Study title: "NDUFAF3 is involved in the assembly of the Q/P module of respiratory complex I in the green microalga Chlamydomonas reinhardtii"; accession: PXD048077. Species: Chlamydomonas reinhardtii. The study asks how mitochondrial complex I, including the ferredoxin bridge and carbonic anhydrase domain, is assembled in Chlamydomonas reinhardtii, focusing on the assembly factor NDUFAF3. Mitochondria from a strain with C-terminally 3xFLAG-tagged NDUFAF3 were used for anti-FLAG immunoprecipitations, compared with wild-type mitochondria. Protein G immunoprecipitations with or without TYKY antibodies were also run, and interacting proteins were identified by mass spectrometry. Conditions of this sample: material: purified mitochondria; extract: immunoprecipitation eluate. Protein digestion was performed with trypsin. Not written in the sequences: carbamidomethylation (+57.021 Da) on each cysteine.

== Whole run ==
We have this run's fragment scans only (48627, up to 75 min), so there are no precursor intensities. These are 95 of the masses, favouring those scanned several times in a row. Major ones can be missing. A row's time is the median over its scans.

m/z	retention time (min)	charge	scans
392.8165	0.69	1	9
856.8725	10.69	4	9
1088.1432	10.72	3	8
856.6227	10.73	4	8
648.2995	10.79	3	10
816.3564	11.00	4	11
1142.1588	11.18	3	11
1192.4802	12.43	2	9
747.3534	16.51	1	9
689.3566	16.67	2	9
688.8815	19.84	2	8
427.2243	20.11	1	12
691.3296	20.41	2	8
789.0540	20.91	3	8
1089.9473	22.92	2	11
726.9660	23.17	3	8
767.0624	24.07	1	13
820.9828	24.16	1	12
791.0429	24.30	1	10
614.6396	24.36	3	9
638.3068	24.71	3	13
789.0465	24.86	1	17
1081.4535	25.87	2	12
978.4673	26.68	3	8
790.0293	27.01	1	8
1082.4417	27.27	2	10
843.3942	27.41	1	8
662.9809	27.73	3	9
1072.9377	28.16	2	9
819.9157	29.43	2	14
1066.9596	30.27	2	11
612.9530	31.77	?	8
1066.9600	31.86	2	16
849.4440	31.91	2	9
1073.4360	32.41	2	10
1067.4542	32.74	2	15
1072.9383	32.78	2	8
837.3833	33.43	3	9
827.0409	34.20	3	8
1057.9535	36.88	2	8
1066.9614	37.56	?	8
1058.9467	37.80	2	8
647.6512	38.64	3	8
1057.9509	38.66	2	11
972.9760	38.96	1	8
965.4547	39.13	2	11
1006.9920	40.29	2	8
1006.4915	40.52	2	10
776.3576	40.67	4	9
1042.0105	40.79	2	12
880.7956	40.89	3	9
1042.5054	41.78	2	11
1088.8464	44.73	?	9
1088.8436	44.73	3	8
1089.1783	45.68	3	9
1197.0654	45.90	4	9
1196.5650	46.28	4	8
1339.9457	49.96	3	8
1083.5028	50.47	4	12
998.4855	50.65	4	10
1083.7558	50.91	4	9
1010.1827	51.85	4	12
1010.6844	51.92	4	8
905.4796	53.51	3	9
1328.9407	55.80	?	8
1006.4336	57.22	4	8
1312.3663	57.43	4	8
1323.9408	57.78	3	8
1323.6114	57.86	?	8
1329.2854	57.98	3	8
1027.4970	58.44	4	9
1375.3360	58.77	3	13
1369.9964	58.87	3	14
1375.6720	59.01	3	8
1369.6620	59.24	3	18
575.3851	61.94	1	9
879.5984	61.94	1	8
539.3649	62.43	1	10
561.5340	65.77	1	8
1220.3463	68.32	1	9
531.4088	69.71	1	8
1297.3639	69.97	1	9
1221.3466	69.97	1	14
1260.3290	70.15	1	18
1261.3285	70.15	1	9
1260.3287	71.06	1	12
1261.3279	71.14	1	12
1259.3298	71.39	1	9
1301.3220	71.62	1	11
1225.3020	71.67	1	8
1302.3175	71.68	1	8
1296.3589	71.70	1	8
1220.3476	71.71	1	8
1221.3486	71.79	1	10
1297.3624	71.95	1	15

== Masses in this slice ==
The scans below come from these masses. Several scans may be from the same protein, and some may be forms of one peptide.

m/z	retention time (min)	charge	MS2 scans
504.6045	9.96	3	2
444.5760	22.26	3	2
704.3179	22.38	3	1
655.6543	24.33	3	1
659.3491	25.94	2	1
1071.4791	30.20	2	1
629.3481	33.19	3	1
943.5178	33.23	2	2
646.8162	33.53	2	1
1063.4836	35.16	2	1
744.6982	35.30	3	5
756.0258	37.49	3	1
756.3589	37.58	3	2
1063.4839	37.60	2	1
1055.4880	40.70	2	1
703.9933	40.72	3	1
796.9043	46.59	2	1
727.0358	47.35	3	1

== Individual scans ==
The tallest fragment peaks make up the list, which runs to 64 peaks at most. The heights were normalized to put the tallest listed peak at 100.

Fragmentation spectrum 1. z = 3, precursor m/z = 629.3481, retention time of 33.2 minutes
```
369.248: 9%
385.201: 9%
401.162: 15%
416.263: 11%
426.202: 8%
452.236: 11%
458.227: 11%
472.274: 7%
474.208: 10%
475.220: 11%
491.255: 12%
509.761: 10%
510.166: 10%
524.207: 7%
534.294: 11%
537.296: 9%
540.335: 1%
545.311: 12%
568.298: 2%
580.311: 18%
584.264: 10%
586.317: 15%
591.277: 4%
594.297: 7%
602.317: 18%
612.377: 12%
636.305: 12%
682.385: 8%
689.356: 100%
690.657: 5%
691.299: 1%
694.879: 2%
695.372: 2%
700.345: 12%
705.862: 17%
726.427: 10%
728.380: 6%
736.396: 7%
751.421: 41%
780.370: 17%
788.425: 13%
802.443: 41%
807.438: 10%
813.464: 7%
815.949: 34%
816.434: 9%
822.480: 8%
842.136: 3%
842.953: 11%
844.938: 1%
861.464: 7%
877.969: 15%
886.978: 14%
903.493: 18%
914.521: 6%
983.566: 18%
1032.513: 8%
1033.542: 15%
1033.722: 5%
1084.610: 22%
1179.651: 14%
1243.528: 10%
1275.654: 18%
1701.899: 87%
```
Likeliest peptide: LAAELLDKETLSGEQIR
Reliability: 99%
Other possibilities: none
Fragment assignments: y3 at 416.263, y4 at 545.311, y5 at 602.317, y6 at 689.356, y7 at 802.443, y8 at 903.493, y9 at 1032.513, y11 at 1275.654, y12(2+) at 694.879, y13(2+) at 751.421, y14(2+) at 815.949, y15 at 1701.899, y16(2+) at 886.978, b4 at 385.201, b10 at 1084.610, y14-NH3(2+) at 807.438, y15-NH3(2+) at 842.953, y16-H2O(2+) at 877.969, b10-NH3(2+) at 534.294, b11-H2O at 1179.651

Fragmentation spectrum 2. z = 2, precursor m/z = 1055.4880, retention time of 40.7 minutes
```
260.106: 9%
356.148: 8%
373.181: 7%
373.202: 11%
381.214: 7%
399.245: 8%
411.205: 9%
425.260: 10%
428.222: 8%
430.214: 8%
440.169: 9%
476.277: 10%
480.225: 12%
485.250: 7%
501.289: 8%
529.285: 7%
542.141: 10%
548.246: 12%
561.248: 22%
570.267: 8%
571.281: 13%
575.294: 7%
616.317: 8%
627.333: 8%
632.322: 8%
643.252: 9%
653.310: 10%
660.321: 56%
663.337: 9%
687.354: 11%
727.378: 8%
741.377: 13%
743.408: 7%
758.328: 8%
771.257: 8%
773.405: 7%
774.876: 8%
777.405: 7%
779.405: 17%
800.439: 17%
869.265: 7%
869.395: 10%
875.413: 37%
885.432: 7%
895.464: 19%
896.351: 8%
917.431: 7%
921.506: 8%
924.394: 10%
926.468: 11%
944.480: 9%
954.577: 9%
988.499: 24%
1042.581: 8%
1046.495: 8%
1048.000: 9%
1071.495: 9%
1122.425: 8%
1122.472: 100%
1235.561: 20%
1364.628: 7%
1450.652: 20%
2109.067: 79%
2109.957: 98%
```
Likeliest peptide: GMALGMVSQLPEEDATSMSR
Reliability: 90%
Other possibilities: none
Fragment assignments: y4 at 480.225, y10 at 1122.472, y11 at 1235.561, y13 at 1450.652, y16(2+) at 869.395, b3 at 260.106, b5 at 430.214, b6 at 561.248, b7 at 660.321, b9 at 875.413, b10 at 988.499, y17-NH3(2+) at 917.431, parent at 2109.957, internal PEE at 356.148

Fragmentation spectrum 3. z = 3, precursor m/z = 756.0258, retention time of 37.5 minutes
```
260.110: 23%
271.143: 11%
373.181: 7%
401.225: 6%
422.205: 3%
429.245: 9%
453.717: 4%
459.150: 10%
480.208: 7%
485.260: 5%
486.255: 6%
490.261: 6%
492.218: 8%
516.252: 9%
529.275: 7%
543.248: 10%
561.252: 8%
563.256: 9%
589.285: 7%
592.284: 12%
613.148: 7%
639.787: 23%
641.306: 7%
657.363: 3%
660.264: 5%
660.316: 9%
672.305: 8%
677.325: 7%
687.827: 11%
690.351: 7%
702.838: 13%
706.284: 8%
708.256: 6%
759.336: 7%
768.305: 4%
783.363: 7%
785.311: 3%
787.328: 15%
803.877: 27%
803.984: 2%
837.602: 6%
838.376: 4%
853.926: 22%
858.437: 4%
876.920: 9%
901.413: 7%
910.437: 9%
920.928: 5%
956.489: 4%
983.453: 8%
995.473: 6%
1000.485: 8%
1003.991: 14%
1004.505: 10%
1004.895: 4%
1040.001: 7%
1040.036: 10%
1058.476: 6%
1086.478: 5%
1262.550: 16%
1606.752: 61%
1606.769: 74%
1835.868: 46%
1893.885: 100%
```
Compared with scan 2, this peptide measures about 156.09 Da heavier. Shared peaks include scan 2's b3, b6 and b7. Shifted by that mass: that scan's y13 to 1606.752 (y14 here).
Likeliest peptide: GMALGMVSQLPEEDATSMSRR
Reliability: 90%
Other possibilities: none
Fragment assignments: y11(2+) at 639.787, y14 at 1606.752, y14(2+) at 803.877, y17 at 1893.885, y18(2+) at 1003.991, b3 at 260.110, b6 at 561.252, b7 at 660.316, y3-NH3 at 401.225, y8-NH3(2+) at 453.717, y12-NH3(2+) at 687.827, y16-NH3(2+) at 910.437, y18-NH3(2+) at 995.473, b6-H2O at 543.248

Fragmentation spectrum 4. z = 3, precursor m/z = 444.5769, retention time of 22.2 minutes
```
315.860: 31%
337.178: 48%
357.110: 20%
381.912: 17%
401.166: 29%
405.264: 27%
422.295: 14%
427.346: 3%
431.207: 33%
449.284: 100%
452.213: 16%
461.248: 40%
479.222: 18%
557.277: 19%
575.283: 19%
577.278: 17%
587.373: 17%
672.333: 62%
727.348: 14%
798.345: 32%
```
Likeliest peptide: HIVVPNPDVEGR
Reliability: 90%
Other possibilities: none
Fragment assignments: y5 at 575.283, y6 at 672.333, b4 at 449.284, y5-H2O at 557.277, internal DVEG at 401.166

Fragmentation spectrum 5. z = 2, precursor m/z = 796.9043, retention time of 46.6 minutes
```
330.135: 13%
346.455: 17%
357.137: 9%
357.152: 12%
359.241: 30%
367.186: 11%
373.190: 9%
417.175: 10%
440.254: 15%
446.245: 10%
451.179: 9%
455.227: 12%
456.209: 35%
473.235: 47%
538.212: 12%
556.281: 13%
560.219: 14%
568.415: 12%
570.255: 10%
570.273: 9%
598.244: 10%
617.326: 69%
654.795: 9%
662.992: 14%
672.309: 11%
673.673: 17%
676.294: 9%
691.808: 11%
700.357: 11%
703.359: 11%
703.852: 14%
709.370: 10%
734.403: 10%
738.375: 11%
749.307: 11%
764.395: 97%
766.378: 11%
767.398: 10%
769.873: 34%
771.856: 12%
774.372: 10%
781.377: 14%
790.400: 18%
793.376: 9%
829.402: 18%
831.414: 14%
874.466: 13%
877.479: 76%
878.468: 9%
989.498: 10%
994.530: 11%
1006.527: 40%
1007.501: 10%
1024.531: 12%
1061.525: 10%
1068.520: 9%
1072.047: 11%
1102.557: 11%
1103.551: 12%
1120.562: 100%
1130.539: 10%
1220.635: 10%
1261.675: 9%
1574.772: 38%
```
Likeliest peptide: TSANVNELFEEIAR
Reliability: 90%
Other possibilities: none
Fragment assignments: y3 at 359.241, y5 at 617.326, y6 at 764.395, y7 at 877.479, y8 at 1006.527, y9 at 1120.562, b5 at 473.235, b8 at 829.402, y8-NH3 at 989.498, y9-H2O at 1102.557, b4-NH3 at 357.137, b5-H2O at 455.227, b5-NH3 at 456.209, b6-NH3 at 570.255, y9-H2O isotope at 1103.551

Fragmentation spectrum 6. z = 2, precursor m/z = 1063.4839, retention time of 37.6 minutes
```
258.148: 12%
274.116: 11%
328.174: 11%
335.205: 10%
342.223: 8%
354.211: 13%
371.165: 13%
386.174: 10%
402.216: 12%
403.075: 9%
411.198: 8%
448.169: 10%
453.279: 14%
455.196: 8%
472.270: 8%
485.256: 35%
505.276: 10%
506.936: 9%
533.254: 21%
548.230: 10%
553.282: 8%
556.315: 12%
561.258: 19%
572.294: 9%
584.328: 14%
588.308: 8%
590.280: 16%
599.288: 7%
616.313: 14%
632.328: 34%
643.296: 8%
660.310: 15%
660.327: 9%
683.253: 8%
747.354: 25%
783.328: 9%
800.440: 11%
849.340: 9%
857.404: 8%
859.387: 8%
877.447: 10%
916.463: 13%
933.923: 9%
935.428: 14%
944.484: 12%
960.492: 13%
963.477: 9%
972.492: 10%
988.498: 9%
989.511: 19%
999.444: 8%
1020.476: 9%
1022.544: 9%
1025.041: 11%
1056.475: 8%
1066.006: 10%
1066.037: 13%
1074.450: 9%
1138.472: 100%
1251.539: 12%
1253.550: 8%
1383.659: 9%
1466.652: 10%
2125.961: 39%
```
Compared with scan 2, the neutral mass is about 15.99 Da heavier. Recurring here: scan 2's b6, b7 and b10. Moved by the same mass: scan 2's y10 to 1138.472, y11 to 1251.539, y13 to 1466.652.
Likeliest peptide: GMALGMVSQLPEEDATSM(+15.99)SR
Reliability: 90%
Other possibilities: none
Fragment assignments: y7 at 783.328, y10 at 1138.472, y11 at 1251.539, y13 at 1466.652, y17(2+) at 933.923, b6 at 561.258, b7 at 660.327, b8 at 747.354, b10 at 988.498, b9-H2O at 857.404, a7 at 632.328, parent at 2125.961

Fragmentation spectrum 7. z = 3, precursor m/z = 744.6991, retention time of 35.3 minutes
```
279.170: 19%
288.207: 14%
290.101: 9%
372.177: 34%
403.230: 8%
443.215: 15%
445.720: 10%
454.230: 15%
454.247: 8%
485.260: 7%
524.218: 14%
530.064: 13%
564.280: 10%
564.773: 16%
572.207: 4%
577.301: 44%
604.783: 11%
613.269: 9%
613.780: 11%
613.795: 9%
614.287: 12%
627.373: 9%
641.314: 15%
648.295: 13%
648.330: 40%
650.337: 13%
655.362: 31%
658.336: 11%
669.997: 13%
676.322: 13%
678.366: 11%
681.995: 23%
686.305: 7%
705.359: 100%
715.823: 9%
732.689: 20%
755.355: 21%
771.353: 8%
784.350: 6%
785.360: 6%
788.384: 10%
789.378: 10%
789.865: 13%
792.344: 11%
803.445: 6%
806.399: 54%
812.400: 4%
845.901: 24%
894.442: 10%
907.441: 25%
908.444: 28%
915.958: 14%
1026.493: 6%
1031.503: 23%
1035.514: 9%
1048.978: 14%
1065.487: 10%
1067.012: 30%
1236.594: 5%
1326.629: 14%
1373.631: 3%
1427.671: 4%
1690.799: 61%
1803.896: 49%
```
Likeliest peptide: VAEELIFGHDDVTTGASSDLR
Reliability: 99%
Other possibilities: none
Fragment assignments: y2 at 288.207, y3 at 403.230, y5 at 577.301, y6 at 648.330, y7 at 705.359, y8 at 806.399, y9 at 907.441, y9(2+) at 454.230, y12 at 1236.594, y13 at 1373.631, y14(2+) at 715.823, y15(2+) at 789.378, y16 at 1690.799, y16(2+) at 845.901, y17 at 1803.896, y19(2+) at 1031.503, y20(2+) at 1067.012, b6 at 655.362, b11(2+) at 613.795, y8-H2O at 788.384, y9-NH3(2+) at 445.720, b11-H2O(2+) at 604.783, b14-H2O(2+) at 755.355, a6 at 627.373, internal SSD at 290.101, internal EEL at 372.177, internal AEEL at 443.215, internal EELI at 485.260, y9 isotope at 908.444

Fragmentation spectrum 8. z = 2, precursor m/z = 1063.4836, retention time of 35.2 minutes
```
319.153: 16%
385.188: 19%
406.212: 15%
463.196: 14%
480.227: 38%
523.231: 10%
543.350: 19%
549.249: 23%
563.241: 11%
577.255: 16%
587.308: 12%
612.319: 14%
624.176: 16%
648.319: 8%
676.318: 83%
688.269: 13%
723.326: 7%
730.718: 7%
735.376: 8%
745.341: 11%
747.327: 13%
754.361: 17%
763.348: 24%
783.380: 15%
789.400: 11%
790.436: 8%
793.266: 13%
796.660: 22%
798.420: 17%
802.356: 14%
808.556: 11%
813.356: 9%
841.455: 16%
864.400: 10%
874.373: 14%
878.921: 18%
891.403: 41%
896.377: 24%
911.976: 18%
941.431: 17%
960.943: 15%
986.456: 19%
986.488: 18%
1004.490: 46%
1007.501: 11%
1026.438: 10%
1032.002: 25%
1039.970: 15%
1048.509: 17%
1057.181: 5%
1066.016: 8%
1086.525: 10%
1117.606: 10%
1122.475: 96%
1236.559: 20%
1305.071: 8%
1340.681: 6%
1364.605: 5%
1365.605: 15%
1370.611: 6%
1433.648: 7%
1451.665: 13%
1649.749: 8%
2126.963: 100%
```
Relative to scan 2, the neutral mass is about 15.99 Da heavier. The peaks in common include that scan's y4 and y10. Shifted by that mass: that scan's b7 to 676.318, b9 to 891.403, b10 to 1004.490.
Likeliest peptide: GMALGM(+15.99)VSQLPEEDATSMSR
Reliability: 65%
Other possibilities: GM(+15.99)ALGMVSQLPEEDATSMSR, probability 25%
Positional isomers that this scan does not fully resolve.
Fragment assignments (first sequence): y4 at 480.227, y8 at 896.377, y10 at 1122.475, b6 at 577.255, b7 at 676.318, b8 at 763.348, b9 at 891.403, b10 at 1004.490, y4-NH3 at 463.196, y18-NH3(2+) at 960.943, b7-CH4SO at 612.319, b8-H2O at 745.341, b9-NH3 at 874.373, b10-H2O at 986.488, a6 at 549.249, a7 at 648.319

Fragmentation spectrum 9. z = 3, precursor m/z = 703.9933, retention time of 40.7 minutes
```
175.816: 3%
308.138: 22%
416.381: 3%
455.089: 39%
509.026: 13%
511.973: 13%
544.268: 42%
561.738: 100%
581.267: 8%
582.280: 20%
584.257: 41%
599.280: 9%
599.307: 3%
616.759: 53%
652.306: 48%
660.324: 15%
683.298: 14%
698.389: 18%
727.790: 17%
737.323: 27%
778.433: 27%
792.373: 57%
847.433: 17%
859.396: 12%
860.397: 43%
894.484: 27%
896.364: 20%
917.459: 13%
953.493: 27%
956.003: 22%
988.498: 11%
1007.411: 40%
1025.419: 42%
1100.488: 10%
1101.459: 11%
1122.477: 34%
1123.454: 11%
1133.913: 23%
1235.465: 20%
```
Same neutral mass as scan 2, at another charge and at about the same time. Recurring here: that scan's b7, b10 and y10.
Likeliest peptide: GMALGMVSQLPEEDATSMSR
Reliability: 90%
Other possibilities: none
Fragment assignments: y5 at 581.267, y6 at 652.306, y8 at 896.364, y9 at 1025.419, y10 at 1122.477, y10(2+) at 561.738, b7 at 660.324, b10 at 988.498, y9-H2O at 1007.411, y16-H2O(2+) at 860.397

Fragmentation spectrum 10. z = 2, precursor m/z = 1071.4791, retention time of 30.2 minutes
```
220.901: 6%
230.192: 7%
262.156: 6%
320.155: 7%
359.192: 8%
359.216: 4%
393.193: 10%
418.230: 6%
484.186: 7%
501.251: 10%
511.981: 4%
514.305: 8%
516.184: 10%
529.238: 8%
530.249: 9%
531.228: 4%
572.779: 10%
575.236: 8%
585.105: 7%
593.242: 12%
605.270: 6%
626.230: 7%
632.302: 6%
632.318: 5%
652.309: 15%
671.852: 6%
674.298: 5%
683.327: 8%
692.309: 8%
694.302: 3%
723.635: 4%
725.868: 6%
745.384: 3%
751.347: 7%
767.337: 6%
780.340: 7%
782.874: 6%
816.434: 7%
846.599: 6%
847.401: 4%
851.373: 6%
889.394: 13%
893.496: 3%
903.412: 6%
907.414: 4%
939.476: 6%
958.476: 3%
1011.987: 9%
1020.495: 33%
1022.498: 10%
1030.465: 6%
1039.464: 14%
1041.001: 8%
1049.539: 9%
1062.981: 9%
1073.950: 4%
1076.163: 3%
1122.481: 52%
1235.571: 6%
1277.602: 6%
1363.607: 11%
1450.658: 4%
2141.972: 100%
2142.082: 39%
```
Compared with scan 2, the neutral mass is about 31.98 Da heavier. The peaks in common include that scan's y10, y11 and y13. Shifted by that mass: scan 2's b6 to 593.242, b7 to 692.309, b9 to 907.414, b10 to 1020.495.
Likeliest peptide: GM(+15.99)ALGM(+15.99)VSQLPEEDATSMSR
Reliability: 90%
Other possibilities: none
Fragment assignments: y2 at 262.156, y3 at 393.193, y6 at 652.309, y7 at 767.337, y10 at 1122.481, y11 at 1235.571, y12 at 1363.607, y13 at 1450.658, b6 at 593.242, b7 at 692.309, b9 at 907.414, b10 at 1020.495, b6-H2O at 575.236, b7-H2O at 674.298, b9-H2O at 889.394, parent-NH3(2+) at 1062.981, parent at 2141.972

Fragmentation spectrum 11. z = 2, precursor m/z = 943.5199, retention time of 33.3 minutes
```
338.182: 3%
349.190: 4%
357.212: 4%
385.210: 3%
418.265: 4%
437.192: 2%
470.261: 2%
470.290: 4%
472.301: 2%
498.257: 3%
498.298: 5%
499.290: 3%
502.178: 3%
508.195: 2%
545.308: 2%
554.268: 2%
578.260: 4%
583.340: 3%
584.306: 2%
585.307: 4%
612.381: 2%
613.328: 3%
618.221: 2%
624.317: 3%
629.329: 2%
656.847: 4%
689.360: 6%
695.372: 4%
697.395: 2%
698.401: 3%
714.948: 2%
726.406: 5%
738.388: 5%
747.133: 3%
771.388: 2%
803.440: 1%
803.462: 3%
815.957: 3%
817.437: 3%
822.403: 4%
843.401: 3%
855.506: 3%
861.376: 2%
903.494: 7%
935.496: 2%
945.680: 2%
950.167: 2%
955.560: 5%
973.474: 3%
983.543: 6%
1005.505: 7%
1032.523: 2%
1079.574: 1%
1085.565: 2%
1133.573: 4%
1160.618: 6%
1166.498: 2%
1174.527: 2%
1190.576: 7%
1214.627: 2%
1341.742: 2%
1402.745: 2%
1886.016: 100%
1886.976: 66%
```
Same neutral mass as scan 1, at another charge and at about the same time. Shared peaks include that scan's b4, y4, y6, y8 and y9.
Likeliest peptide: LAAELLDKETLSGEQIR
Reliability: 90%
Other possibilities: none
Fragment assignments: y4 at 545.308, y6 at 689.360, y8 at 903.494, y9 at 1032.523, y10 at 1160.618, b4 at 385.210, b5 at 498.298, b7 at 726.406, b9 at 983.543, b13 at 1341.742, y5-NH3 at 585.307, y11-H2O(2+) at 629.329, a4 at 357.212

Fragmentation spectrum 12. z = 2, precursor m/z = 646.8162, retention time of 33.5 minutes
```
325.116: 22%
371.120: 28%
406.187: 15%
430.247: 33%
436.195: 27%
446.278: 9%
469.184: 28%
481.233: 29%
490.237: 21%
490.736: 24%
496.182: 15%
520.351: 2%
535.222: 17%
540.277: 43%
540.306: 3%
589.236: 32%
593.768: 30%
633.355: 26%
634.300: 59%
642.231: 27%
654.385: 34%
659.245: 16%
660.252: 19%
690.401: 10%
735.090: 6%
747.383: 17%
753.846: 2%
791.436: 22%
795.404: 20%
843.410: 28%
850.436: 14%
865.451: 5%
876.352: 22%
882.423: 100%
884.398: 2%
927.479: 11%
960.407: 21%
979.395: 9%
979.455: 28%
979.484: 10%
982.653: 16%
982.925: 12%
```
Likeliest peptide: VDVPTFVEACR
Reliability: 98%
Other possibilities: none
Fragment assignments: y3 at 406.187, y4 at 535.222, y5 at 634.300, y7 at 882.423, y8 at 979.455, y8(2+) at 490.237, y8-H2O(2+) at 481.233, y8(2+) isotope at 490.736

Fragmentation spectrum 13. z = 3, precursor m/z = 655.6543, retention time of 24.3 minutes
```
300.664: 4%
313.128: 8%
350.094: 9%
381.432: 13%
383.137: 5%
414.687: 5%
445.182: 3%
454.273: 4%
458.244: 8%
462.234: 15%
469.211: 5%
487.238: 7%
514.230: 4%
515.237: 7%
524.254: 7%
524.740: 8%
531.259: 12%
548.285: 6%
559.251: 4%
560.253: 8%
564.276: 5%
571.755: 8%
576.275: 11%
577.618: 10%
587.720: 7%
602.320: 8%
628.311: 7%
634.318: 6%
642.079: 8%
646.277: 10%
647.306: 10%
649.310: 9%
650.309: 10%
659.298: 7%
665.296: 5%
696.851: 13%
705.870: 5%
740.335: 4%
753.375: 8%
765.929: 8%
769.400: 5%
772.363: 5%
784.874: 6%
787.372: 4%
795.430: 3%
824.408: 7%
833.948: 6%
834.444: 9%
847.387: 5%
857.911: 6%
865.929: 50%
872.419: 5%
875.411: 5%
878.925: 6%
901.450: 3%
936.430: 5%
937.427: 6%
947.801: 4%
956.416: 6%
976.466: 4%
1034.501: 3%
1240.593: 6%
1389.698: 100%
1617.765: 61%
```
Likeliest peptide: SFLNNPDLKPQM(+15.99)NSSTR
Reliability: 90%
Other possibilities: none
Fragment assignments: y5 at 564.276, y8 at 936.430, y12 at 1389.698, y14 at 1617.765, y15(2+) at 865.929, b4 at 462.234, b5 at 576.275, b8 at 901.450, y8-CH4SO at 872.419, y9-NH3(2+) at 524.254, b5-NH3 at 559.251, a5 at 548.285, y8 isotope at 937.427

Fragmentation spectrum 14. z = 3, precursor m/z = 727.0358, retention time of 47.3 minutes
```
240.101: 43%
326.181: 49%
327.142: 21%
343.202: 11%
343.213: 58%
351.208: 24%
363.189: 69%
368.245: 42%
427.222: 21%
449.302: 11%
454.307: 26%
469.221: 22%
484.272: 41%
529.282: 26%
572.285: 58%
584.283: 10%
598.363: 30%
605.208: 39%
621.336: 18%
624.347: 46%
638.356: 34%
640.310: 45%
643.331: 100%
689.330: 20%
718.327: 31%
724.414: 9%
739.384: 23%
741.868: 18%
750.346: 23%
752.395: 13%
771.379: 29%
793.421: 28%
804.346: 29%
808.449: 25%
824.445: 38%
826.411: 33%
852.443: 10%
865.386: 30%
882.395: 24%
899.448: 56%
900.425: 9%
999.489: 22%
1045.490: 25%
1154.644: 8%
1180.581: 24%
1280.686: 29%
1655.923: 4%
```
Likeliest peptide: LADAWPAVLDGAVEQAGGDPAR
Reliability: 90%
Other possibilities: none
Fragment assignments: y3 at 343.213, y6 at 572.285, y7 at 643.331, y8 at 771.379, y9 at 900.425, y10 at 999.489, b8 at 824.445, y3-NH3 at 326.181

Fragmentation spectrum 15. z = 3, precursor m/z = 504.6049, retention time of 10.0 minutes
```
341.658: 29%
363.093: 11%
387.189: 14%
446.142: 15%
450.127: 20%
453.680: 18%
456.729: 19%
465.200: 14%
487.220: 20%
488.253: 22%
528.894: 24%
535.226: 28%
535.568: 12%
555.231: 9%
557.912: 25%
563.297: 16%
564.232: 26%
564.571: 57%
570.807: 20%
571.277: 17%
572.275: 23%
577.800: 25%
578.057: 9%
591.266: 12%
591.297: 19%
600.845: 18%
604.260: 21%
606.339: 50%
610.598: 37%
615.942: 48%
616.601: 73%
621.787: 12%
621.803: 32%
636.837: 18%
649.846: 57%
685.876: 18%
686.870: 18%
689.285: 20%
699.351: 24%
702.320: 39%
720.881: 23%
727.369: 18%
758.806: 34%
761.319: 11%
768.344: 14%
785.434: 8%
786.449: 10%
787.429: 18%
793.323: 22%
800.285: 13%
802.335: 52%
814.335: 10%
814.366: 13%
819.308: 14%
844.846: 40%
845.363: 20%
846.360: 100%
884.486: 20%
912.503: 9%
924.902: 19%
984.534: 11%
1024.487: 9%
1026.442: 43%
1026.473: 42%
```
Likeliest peptide: AAASAAGQVGGKRPEAA
Reliability: 90%
Other possibilities: none
Fragment assignments: y4 at 387.189, y8 at 785.434, y9 at 884.486, y12(2+) at 570.807, y13(2+) at 606.339, y14(2+) at 649.846, y16(2+) at 720.881, b9 at 727.369

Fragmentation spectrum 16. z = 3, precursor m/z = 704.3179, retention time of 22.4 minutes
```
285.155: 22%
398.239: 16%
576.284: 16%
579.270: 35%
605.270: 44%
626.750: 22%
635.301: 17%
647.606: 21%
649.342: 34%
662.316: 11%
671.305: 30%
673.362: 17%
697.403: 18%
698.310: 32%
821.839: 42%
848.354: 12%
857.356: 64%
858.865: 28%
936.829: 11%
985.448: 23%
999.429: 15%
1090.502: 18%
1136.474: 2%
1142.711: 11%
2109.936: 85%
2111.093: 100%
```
Likeliest peptide: LGQVALDYDDSHAM(+15.99)SSETR
Reliability: 90%
Other possibilities: none
Fragment assignments: y5 at 579.270, y10 at 1136.474, y14(2+) at 821.839, y15(2+) at 857.356, y18(2+) at 999.429, b4 at 398.239, b10 at 1090.502, y15-H2O(2+) at 848.354, parent-H2O(3+) at 698.310, internal GQV at 285.155

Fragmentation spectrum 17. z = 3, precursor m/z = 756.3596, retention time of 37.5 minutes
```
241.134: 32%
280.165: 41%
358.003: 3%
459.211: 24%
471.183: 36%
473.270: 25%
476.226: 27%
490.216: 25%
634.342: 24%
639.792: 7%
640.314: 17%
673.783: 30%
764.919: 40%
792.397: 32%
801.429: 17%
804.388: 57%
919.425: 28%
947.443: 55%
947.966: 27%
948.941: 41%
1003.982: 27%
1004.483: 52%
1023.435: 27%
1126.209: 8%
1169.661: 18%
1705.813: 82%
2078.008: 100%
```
Likeliest peptide: GMALGMVSQLPEEDATSMSRR selected as M+1
Reliability: 90%
Other possibilities: none
Fragment assignments: y11(2+) at 639.792, y15 at 1705.813, y17(2+) at 947.443, y18(2+) at 1003.982, y19 at 2078.008, y18(2+) isotope at 1004.483

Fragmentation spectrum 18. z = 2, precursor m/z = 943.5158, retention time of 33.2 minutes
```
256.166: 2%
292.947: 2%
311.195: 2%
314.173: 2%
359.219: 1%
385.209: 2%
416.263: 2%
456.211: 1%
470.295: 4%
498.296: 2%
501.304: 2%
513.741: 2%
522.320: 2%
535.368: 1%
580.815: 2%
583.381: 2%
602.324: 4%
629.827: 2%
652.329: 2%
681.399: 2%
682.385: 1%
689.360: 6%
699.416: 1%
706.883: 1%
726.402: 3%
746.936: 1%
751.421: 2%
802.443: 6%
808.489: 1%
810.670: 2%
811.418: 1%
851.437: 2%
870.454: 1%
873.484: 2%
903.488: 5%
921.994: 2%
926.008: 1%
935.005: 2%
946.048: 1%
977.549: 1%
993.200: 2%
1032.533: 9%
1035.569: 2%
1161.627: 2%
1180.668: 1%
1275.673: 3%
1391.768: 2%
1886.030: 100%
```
The same neutral mass as scan 1, in a different charge state and at about the same time. The peaks in common include that scan's y3, y5, y6, y7, y8, y9, y11 and y13(2+).
Likeliest peptide: LAAELLDKETLSGEQIR
Reliability: 99%
Other possibilities: none
Fragment assignments: y3 at 416.263, y5 at 602.324, y6 at 689.360, y7 at 802.443, y8 at 903.488, y9 at 1032.533, y10(2+) at 580.815, y11 at 1275.673, y13(2+) at 751.421, b3 at 256.166, b4 at 385.209, b5 at 498.296, b7 at 726.402, y11-NH3(2+) at 629.827, b11-NH3 at 1180.668, a5 at 470.295, parent-NH3(2+) at 935.005, parent at 1886.030, internal AEL at 314.173

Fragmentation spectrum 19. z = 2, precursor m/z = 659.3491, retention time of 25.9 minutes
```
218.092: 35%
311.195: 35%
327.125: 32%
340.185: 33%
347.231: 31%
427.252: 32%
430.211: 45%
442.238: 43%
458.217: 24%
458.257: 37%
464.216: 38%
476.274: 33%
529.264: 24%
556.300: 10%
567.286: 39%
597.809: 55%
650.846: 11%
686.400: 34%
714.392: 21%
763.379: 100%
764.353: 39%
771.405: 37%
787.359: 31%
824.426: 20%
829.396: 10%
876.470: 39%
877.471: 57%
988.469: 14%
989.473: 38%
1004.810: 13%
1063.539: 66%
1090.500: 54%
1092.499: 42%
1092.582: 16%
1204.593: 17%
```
Likeliest peptide: LAAGELSEAELSK
Reliability: 90%
Other possibilities: none
Fragment assignments: y3 at 347.231, y4 at 476.274, y7 at 763.379, y8 at 876.470, y11(2+) at 567.286, y12 at 1204.593, b5 at 442.238, y4-H2O at 458.257, y9-NH3 at 988.469, b9-H2O at 824.426, parent-NH3(2+) at 650.846

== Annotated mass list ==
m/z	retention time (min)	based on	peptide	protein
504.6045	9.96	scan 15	AAASAAGQVGGKRPEAA	AAA+ ATPase domain-containing protein (A0A2K3CZG9)
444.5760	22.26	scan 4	HIVVPNPDVEGR	AAA+ ATPase domain-containing protein (A0A2K3CZG9)
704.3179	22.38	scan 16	LGQVALDYDDSHAM(+15.99)SSETR	AAA+ ATPase domain-containing protein (A0A2K3CZG9)
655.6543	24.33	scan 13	SFLNNPDLKPQM(+15.99)NSSTR	AAA+ ATPase domain-containing protein (A0A2K3CZG9)
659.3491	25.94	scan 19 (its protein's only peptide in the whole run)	LAAGELSEAELSK	30S ribosomal protein 3, chloroplastic (A8I8A3) (rests on one peptide)
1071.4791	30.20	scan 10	GM(+15.99)ALGM(+15.99)VSQLPEEDATSMSR	AAA+ ATPase domain-containing protein (A0A2K3CZG9)
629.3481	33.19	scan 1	LAAELLDKETLSGEQIR	AAA+ ATPase domain-containing protein (A0A2K3CZG9)
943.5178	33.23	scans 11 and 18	LAAELLDKETLSGEQIR	AAA+ ATPase domain-containing protein (A0A2K3CZG9)
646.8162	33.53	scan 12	VDVPTFVEACR	Uncharacterized protein (A0A2K3E5X9)
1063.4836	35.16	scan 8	GMALGM(+15.99)VSQLPEEDATSMSR (site uncertain)	AAA+ ATPase domain-containing protein (A0A2K3CZG9)
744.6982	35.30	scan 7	VAEELIFGHDDVTTGASSDLR	AAA+ ATPase domain-containing protein (A0A2K3CZG9)
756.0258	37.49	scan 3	GMALGMVSQLPEEDATSMSRR	AAA+ ATPase domain-containing protein (A0A2K3CZG9)
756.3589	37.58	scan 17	GMALGMVSQLPEEDATSMSRR selected as M+1	AAA+ ATPase domain-containing protein (A0A2K3CZG9)
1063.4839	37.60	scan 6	GMALGMVSQLPEEDATSM(+15.99)SR	AAA+ ATPase domain-containing protein (A0A2K3CZG9)
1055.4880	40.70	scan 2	GMALGMVSQLPEEDATSMSR	AAA+ ATPase domain-containing protein (A0A2K3CZG9)
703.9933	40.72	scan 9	GMALGMVSQLPEEDATSMSR	AAA+ ATPase domain-containing protein (A0A2K3CZG9)
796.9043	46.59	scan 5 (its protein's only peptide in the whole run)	TSANVNELFEEIAR	Uncharacterized protein (A8J6A0) (rests on one peptide)
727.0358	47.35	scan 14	LADAWPAVLDGAVEQAGGDPAR	Uncharacterized protein (A0A2K3E5X9)

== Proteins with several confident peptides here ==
- Scans 1, 2, 3, 4, 6, 7, 8, 9, 10, 11, 13, 15, 16, 17 and 18: 8 peptides of AAA+ ATPase domain-containing protein (CHLRE_13g568400v5, A0A2K3CZG9). These scans cover residues 235-251, 414-425, 538-558, 572-592, 611-629, 661-677 and 686-702 of its 702 residues.
- Scans 12 and 14: 2 peptides of Uncharacterized protein (CHLRE_01g017650v5, A0A2K3E5X9). These scans cover residues 24-45 and 184-194 of its 274 residues.